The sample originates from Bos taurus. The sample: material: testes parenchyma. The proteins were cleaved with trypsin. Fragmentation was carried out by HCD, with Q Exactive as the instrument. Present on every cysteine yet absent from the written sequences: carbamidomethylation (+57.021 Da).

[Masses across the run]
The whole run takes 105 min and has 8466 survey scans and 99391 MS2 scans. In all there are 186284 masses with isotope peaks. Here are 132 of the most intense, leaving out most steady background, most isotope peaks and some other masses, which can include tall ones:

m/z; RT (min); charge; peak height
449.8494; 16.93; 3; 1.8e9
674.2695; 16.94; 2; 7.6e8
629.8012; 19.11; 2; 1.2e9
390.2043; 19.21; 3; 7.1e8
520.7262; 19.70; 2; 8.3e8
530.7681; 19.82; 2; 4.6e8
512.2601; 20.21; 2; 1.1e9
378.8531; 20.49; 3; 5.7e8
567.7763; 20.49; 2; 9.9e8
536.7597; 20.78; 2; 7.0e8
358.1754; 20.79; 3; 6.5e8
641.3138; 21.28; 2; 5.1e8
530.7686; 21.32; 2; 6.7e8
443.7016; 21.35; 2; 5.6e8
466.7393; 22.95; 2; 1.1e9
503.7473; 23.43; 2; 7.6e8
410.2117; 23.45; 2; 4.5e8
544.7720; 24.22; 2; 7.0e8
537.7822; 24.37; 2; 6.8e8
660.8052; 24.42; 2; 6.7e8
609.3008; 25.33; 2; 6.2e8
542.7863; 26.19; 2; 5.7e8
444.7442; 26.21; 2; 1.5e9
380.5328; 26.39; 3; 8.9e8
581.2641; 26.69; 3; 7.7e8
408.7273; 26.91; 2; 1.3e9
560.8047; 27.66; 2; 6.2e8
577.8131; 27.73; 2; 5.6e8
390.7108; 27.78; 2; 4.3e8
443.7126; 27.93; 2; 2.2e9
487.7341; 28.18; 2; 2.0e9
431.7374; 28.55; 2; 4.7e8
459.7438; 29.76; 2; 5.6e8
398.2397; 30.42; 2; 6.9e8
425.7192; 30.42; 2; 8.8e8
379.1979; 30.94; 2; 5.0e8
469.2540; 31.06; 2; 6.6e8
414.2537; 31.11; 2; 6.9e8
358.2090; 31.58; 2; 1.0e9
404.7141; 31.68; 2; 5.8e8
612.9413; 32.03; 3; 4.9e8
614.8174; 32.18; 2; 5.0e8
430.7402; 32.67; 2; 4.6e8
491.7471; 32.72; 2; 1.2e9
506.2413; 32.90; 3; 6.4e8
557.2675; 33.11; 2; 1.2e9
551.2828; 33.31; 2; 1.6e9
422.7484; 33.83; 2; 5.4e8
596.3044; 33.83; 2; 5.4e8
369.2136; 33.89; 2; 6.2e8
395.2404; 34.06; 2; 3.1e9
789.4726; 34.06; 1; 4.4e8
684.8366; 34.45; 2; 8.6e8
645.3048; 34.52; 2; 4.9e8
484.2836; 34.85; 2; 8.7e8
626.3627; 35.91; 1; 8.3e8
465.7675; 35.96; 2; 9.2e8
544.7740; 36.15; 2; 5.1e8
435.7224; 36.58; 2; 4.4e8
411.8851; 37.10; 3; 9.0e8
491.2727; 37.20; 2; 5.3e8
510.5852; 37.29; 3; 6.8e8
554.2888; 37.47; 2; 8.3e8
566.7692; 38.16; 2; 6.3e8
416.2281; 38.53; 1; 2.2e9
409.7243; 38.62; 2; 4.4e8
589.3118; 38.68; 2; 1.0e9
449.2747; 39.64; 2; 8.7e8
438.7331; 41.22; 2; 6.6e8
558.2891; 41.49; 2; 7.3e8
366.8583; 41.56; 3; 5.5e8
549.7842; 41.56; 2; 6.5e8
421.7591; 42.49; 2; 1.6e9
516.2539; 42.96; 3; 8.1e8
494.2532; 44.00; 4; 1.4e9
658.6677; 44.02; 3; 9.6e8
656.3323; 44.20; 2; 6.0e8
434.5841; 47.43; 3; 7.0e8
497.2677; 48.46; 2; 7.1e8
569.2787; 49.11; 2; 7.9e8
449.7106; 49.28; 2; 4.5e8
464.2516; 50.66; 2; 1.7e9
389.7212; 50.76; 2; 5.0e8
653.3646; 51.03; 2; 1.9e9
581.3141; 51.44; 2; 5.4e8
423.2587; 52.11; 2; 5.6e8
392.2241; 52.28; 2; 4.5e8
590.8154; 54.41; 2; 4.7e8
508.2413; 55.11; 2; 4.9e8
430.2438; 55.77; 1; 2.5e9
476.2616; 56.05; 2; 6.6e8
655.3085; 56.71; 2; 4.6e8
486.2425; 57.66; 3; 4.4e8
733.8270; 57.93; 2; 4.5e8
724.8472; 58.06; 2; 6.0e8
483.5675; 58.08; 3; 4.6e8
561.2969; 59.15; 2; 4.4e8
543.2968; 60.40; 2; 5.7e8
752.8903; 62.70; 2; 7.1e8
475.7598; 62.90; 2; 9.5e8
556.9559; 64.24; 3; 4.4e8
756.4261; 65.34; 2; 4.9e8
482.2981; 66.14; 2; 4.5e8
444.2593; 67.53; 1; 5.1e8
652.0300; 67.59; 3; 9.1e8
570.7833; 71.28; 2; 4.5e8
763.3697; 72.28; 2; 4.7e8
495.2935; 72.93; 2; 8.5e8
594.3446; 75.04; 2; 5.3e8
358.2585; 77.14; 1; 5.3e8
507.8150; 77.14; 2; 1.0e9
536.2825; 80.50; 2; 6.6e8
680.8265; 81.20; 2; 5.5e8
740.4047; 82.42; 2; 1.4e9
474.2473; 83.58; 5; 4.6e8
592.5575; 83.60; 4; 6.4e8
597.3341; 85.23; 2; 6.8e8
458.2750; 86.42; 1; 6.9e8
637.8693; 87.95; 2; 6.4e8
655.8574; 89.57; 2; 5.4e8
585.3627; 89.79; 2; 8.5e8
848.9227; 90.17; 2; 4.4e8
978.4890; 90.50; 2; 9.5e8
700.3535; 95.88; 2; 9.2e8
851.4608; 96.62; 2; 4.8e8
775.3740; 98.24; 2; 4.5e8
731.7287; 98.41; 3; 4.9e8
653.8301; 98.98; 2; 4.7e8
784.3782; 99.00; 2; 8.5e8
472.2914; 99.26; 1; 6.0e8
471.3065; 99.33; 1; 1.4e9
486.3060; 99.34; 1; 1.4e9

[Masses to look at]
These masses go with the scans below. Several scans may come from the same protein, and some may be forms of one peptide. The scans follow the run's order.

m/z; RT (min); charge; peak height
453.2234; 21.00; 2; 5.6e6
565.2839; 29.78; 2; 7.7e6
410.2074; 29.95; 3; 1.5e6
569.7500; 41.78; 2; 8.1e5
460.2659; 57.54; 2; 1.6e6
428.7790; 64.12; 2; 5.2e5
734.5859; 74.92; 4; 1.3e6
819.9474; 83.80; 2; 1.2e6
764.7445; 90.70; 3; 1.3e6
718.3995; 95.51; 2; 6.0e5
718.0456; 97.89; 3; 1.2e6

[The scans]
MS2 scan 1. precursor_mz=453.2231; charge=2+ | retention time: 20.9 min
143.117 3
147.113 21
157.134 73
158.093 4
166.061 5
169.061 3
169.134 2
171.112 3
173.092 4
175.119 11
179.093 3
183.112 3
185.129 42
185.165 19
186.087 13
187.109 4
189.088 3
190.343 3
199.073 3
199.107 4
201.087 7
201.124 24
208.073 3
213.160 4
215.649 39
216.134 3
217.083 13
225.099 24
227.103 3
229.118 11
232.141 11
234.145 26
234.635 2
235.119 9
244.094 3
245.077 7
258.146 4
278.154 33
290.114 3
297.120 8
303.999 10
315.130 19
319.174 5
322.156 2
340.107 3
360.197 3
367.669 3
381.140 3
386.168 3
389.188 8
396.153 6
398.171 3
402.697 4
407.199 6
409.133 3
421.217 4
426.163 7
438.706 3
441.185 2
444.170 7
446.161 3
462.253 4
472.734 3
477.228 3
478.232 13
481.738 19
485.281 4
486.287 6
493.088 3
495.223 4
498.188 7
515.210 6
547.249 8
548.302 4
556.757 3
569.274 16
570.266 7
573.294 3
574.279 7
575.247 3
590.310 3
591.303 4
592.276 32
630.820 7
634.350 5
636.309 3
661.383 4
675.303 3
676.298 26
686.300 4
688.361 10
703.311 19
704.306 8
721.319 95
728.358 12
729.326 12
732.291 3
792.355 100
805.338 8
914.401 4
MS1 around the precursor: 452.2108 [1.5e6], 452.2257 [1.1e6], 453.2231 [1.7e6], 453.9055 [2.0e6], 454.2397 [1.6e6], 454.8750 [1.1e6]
Match: LAENAEMK (very high, 99%)
Protein: Lupus La protein homolog (SSB, P10881)
Ions assigned: {"147.113": "y1", "278.154": "y2", "407.199": "y3", "478.232": "y4", "592.276": "y5", "721.319": "y6", "792.355": "y7", "185.129": "b2", "389.188": "y3-H2O", "575.247": "y5-NH3", "703.311": "y6-H2O", "157.134": "a2", "158.093": "int NA-CO", "173.092": "int AE-CO", "186.087": "int NA", "201.087": "int AE", "244.094": "int EN", "297.120": "int AEN-H2O", "315.130": "int AEN", "386.168": "int AENA", "444.170": "int ENAE"}

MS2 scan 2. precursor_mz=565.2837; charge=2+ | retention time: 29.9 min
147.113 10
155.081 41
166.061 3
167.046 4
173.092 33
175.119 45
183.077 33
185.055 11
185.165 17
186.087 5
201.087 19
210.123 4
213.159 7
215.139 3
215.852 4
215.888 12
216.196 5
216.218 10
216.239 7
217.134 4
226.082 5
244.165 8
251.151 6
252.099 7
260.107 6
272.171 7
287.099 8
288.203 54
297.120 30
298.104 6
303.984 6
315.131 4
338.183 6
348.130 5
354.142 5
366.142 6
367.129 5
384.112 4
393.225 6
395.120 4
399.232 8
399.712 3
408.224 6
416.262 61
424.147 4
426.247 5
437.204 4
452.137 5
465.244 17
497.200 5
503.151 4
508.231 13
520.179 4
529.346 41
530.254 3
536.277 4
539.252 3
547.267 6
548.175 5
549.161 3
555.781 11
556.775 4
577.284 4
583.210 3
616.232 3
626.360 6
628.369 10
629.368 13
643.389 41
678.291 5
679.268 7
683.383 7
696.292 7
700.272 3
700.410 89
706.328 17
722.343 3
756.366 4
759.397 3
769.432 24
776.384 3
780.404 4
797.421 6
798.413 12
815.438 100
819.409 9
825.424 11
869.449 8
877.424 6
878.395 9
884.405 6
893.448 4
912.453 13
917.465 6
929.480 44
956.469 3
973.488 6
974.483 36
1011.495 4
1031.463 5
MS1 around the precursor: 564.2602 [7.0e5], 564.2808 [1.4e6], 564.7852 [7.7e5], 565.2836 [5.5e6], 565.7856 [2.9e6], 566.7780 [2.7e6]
Match: EANN[+0.9840]GNLQLR (very high, 99%)
Protein: Lupus La protein homolog (SSB, P10881)
Ions assigned: {"175.119": "y1", "288.203": "y2", "416.262": "y3", "529.346": "y4", "643.389": "y5", "700.410": "y6", "815.438": "y7", "408.224": "y7++", "929.480": "y8", "465.244": "y8++", "201.087": "b2", "315.131": "b3", "399.232": "y3-NH3", "626.360": "y5-NH3", "683.383": "y6-NH3", "798.413": "y7-NH3", "399.712": "y7-NH3++", "912.453": "y8-NH3", "183.077": "b2-H2O", "297.120": "b3-H2O", "298.104": "b3-NH3", "583.210": "b6-H2O", "696.292": "b7-H2O", "173.092": "a2", "556.775": "precursor-NH3++", "186.087": "int AN", "287.099": "int NN[+0.9840]G"}

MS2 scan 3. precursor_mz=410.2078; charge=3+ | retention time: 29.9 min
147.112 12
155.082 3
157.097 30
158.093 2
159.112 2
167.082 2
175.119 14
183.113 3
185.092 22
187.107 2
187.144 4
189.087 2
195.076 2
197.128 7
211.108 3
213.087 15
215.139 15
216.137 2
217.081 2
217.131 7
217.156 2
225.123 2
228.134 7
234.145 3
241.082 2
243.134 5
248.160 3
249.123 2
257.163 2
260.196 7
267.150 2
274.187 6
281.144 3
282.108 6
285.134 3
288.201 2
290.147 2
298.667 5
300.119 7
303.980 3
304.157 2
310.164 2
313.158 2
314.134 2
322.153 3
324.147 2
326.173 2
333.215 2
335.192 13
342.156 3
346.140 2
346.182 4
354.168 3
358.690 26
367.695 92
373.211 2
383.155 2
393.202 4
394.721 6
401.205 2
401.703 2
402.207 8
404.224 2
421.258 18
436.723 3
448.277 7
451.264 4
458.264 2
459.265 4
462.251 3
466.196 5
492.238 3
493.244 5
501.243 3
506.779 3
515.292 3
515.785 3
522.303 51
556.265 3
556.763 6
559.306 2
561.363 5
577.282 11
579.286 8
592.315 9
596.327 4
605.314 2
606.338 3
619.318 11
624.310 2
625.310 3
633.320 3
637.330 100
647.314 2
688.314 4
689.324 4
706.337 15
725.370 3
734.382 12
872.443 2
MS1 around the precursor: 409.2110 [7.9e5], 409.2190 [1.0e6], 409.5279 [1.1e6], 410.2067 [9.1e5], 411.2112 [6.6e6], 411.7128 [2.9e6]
Match: VQEFEHINGR (high, 90%)
Protein: Chromodomain helicase DNA binding protein 3 (CHD3, A0A3Q1M3Y2)
Ions assigned: {"175.119": "y1", "346.182": "y3", "459.265": "y4", "596.327": "y5", "298.667": "y5++", "725.370": "y6", "872.443": "y7", "436.723": "y7++", "501.243": "y8++", "228.134": "b2", "158.093": "y1-NH3", "492.238": "y8-H2O++", "556.265": "y9-H2O++", "556.763": "y9-NH3++", "211.108": "b2-NH3"}

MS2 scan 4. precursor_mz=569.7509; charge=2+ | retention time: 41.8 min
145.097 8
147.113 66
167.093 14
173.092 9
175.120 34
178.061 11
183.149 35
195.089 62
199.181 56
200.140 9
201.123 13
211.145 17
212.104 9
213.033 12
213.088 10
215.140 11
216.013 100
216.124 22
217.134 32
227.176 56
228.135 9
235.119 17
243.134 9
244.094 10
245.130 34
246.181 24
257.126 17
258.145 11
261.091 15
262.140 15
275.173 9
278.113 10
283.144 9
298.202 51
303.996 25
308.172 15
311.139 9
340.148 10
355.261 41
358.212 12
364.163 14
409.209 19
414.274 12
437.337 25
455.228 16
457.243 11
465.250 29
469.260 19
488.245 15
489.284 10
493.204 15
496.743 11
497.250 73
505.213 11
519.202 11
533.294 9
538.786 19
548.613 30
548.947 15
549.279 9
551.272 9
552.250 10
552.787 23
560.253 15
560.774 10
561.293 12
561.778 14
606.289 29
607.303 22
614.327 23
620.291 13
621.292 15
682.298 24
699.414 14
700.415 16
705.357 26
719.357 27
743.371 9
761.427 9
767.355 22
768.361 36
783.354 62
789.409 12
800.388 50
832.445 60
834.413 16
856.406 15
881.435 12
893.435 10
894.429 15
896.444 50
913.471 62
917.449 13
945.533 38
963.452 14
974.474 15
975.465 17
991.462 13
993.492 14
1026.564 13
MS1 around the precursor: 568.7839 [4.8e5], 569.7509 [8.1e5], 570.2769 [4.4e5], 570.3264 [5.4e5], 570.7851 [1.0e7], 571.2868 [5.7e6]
Match: GDMEVLEGCK picked at isotope +1 (high, 90%)
Protein: RNA N(6)-adenosine-methyltransferase METTL16 (METTL16, E1BCU7)
Ions assigned: {"147.113": "y1", "364.163": "y3", "493.204": "y4", "606.289": "y5", "705.357": "y6"}

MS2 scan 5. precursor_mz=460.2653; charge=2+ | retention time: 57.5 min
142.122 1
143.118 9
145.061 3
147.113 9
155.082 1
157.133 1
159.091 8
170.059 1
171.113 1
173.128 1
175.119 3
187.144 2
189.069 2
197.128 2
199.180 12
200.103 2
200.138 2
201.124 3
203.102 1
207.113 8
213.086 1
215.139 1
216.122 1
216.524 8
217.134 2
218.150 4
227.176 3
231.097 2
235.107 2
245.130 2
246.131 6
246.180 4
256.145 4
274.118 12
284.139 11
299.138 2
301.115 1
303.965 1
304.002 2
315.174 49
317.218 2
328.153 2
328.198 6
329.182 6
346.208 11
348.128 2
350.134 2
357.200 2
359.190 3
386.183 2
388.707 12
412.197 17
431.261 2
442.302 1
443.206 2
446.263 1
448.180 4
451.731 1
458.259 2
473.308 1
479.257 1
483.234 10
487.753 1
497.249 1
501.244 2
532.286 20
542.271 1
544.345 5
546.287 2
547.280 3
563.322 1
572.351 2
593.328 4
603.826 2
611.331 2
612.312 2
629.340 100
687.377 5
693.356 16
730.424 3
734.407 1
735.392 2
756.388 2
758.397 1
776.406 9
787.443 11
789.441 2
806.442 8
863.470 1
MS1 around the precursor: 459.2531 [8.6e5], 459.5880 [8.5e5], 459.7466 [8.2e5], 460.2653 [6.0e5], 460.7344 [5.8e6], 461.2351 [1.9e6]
Match: ILFDNAVK (high, 90%)
Protein: Asparagine synthetase [glutamine-hydrolyzing] (ASNS, Q1LZA3)
Ions assigned: {"147.113": "y1", "246.180": "y2", "317.218": "y3", "431.261": "y4", "546.287": "y5", "693.356": "y6", "806.442": "y7", "227.176": "b2", "756.388": "b7-NH3", "199.180": "a2"}
Apparently also in the isolation window: GSFPWQAK/2 at m/z 460.73, with b2 145.061, y2 218.150, y3 346.208, y4 532.286, y5 629.340, y6 776.406

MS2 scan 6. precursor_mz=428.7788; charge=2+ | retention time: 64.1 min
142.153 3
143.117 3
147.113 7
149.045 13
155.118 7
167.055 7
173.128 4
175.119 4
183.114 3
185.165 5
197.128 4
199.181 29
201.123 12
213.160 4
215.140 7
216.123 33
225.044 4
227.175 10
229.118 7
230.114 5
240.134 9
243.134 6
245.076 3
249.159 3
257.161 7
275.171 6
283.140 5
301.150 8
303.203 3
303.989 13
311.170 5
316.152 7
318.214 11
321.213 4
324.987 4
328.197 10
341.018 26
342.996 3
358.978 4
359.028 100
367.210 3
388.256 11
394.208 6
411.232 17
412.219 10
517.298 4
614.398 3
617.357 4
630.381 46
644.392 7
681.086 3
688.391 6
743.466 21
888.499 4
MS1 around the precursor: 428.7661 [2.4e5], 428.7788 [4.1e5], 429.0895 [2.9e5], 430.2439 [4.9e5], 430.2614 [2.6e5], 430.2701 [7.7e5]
Match: none found

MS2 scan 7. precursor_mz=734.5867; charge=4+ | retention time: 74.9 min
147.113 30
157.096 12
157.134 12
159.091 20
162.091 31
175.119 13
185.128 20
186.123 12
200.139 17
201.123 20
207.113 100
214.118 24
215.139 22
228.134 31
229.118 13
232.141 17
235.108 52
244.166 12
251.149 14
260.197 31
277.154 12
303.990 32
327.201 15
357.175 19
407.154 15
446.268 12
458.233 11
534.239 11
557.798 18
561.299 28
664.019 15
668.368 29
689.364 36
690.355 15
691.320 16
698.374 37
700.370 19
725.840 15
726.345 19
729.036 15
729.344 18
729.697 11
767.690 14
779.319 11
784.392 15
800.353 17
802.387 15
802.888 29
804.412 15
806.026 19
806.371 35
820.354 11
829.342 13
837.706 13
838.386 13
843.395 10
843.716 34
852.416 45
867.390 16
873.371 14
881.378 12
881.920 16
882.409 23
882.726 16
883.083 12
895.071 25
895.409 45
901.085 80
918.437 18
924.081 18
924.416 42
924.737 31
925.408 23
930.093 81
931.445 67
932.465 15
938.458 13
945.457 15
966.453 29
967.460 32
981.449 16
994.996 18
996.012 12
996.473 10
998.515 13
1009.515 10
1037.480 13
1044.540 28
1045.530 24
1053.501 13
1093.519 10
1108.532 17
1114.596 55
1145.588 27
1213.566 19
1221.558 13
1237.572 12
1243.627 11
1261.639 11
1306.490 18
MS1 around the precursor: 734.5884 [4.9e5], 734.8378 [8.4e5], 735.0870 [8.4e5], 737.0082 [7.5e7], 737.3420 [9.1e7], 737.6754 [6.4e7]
Match: FSGDLDDQ[+0.9840]TCREDLHTLFSNHGEIK (moderate, 75%); alternatively FSGDLDDQTCREDLHTLFSNHGEIK picked at isotope +1 (very low, 15%); alternatively FSGDLDDQTCR[+0.9840]EDLHTLFSNHGEIK (very low, 5%)
Protein: Lupus La protein homolog (SSB, P10881)
Ions assigned under the best match: {"147.113": "y1", "260.197": "y2", "446.268": "y4", "784.392": "y7", "931.445": "y8", "1044.540": "y9", "1145.588": "y10", "698.374": "y12++", "1093.519": "y18++", "729.344": "y18+++", "767.690": "y19+++", "806.026": "y20+++", "843.716": "y21+++", "901.085": "y23+++", "930.093": "y24+++", "235.108": "b2", "407.154": "b4", "689.364": "y12-H2O++", "207.113": "a2"}

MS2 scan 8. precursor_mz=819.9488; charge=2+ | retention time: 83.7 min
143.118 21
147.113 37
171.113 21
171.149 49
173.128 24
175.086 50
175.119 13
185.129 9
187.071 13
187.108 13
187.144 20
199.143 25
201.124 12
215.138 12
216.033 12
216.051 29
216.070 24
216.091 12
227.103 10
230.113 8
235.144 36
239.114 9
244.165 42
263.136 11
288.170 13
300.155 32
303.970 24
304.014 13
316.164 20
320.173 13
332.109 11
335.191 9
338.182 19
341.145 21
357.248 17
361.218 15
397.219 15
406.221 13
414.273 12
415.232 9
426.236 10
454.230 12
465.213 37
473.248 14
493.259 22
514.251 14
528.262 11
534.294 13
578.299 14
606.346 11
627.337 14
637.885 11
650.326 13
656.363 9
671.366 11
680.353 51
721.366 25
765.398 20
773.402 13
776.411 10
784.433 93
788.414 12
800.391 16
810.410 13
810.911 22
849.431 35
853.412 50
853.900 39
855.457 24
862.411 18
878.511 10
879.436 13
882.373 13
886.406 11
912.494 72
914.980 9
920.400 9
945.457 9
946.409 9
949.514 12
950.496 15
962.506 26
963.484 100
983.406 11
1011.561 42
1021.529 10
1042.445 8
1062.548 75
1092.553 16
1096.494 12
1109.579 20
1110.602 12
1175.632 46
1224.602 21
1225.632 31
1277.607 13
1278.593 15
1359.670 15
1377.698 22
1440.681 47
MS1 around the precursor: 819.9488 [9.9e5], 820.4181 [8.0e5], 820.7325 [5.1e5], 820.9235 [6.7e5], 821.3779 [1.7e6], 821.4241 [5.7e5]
Match: DAIIDVVGAPLTPNSR picked at isotope +1 (very high, 99%)
Protein: DNA methyltransferase 1-associated protein 1 (DMAP1, Q1LZ99)
Ions assigned: {"175.119": "y1", "473.248": "y4", "784.433": "y7", "855.457": "y8", "912.494": "y9", "1011.561": "y10", "1225.632": "y12", "187.071": "b2", "300.155": "b3", "528.262": "b5", "627.337": "b6"}

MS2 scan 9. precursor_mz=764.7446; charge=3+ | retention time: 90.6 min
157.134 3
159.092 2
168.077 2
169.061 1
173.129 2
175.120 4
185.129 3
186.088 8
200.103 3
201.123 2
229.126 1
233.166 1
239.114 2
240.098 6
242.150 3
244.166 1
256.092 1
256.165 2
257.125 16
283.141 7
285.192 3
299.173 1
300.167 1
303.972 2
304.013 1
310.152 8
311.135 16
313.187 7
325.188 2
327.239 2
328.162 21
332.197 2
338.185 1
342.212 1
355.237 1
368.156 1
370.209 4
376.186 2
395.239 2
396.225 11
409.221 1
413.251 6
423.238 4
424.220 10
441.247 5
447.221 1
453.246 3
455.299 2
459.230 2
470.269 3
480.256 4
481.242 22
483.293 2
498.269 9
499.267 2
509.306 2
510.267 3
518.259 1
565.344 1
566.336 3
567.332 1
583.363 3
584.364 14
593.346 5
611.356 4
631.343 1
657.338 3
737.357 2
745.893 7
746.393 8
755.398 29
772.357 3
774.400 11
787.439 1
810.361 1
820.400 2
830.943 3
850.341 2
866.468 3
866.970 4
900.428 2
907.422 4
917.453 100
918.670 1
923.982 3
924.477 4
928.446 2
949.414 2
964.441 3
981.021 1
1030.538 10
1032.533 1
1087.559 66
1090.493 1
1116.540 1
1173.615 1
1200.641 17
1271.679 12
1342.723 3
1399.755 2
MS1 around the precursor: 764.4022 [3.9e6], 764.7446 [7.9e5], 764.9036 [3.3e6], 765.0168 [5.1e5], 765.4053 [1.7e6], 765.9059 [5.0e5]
Match: ALFLDALGPPPVTGEGGDPGVRR picked at isotope +1 (high, 90%)
Protein: Inhibin alpha chain (INHA, P07994)
Ions assigned: {"175.120": "y1", "584.364": "y5", "745.893": "y15++", "774.400": "y16++", "830.943": "y17++", "866.468": "y18++", "923.982": "y19++", "185.129": "b2", "332.197": "b3", "631.343": "b6", "567.332": "y5-NH3", "157.134": "a2", "746.393": "y15++ isotope", "866.970": "y18++ isotope", "924.477": "y19++ isotope"}

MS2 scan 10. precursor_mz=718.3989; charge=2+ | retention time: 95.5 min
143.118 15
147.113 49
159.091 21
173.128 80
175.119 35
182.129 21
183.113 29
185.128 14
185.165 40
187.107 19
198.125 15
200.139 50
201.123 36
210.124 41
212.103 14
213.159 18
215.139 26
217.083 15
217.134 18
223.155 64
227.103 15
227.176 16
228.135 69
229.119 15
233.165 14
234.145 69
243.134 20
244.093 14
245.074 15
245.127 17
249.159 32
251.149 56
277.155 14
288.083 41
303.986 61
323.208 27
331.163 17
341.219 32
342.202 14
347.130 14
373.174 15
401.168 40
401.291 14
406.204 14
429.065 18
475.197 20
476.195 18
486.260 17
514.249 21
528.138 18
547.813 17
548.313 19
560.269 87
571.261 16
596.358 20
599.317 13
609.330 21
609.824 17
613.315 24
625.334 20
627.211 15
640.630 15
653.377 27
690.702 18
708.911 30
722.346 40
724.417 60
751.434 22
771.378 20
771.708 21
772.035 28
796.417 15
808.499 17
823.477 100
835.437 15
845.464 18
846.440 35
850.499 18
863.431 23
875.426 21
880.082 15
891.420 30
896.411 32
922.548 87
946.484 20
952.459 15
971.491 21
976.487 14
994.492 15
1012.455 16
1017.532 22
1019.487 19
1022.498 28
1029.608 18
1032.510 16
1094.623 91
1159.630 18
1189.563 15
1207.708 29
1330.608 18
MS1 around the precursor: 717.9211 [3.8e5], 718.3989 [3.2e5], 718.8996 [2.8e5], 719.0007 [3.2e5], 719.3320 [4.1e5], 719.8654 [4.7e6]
Match: DGDLLVVAHDLIR (very high, 99%)
Protein: Family with sequence similarity 118 member A (FAM118A, A0A3Q1LRB4)
Ions assigned: {"175.119": "y1", "401.291": "y3", "653.377": "y5", "724.417": "y6", "823.477": "y7", "922.548": "y8", "288.083": "b3", "401.168": "b4", "514.249": "b5", "613.315": "b6", "373.174": "a4"}

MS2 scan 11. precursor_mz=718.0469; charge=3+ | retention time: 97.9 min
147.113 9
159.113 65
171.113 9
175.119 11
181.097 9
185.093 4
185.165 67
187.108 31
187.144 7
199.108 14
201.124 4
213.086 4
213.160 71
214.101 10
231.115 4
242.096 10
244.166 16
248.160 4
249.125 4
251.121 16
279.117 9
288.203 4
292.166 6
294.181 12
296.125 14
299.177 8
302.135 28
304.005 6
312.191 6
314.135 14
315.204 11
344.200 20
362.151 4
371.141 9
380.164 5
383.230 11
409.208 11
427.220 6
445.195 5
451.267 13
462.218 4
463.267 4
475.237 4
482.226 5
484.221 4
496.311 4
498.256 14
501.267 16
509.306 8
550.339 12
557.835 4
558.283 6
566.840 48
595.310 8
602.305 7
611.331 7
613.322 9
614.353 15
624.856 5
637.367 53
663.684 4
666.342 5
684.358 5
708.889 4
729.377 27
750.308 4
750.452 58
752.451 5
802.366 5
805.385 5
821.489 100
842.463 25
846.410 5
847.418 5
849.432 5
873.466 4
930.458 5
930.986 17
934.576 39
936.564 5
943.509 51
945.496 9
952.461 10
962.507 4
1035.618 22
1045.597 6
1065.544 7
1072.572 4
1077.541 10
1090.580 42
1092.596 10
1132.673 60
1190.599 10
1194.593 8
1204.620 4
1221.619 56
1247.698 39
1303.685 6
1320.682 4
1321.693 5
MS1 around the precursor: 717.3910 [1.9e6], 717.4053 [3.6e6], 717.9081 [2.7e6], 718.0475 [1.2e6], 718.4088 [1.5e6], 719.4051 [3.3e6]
Match: YKDTDLLILFKEDYFTK (high, 90%)
Protein: Lupus La protein homolog (SSB, P10881)
Ions assigned: {"147.113": "y1", "248.160": "y2", "558.283": "y4", "802.366": "y6", "930.458": "y7", "1077.541": "y8", "1190.599": "y9", "1303.685": "y10", "708.889": "y11++", "873.466": "y14++", "930.986": "y15++", "663.684": "y16+++", "292.166": "b2", "849.432": "b7", "962.507": "b8", "945.496": "b8-NH3"}
Apparently also in the isolation window: IVMFTIDIGEAPK/2 at m/z 717.39, with b2 213.160, y2 244.166, y3 315.204, b3 344.200, y5 501.267, y6 614.353, y7 729.377, y8 842.463, y9 943.509, y10 1090.580, y11 1221.619, y12 1320.682

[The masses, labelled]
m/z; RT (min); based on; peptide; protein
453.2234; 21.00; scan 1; LAENAEMK; SSB
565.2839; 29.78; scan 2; EANN[+0.9840]GNLQLR; SSB
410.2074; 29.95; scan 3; VQEFEHINGR; CHD3
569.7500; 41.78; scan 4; GDMEVLEGCK picked at isotope +1; METTL16
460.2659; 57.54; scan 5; ILFDNAVK; ASNS
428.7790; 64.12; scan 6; unlabelled; -
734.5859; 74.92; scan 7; FSGDLDDQ[+0.9840]TCREDLHTLFSNHGEIK (modification uncertain); SSB
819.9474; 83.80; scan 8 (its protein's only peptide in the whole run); DAIIDVVGAPLTPNSR picked at isotope +1; DMAP1 (rests on one peptide)
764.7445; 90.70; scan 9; ALFLDALGPPPVTGEGGDPGVRR picked at isotope +1; INHA
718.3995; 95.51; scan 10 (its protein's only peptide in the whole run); DGDLLVVAHDLIR; FAM118A (rests on one peptide)
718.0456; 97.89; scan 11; YKDTDLLILFKEDYFTK; SSB

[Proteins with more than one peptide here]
- Scans 1, 2, 7 and 11: 4 peptides of Lupus La protein homolog (SSB, P10881). These scans cover residues 175-191, 217-224, 236-260 and 288-297 of its 404 residues.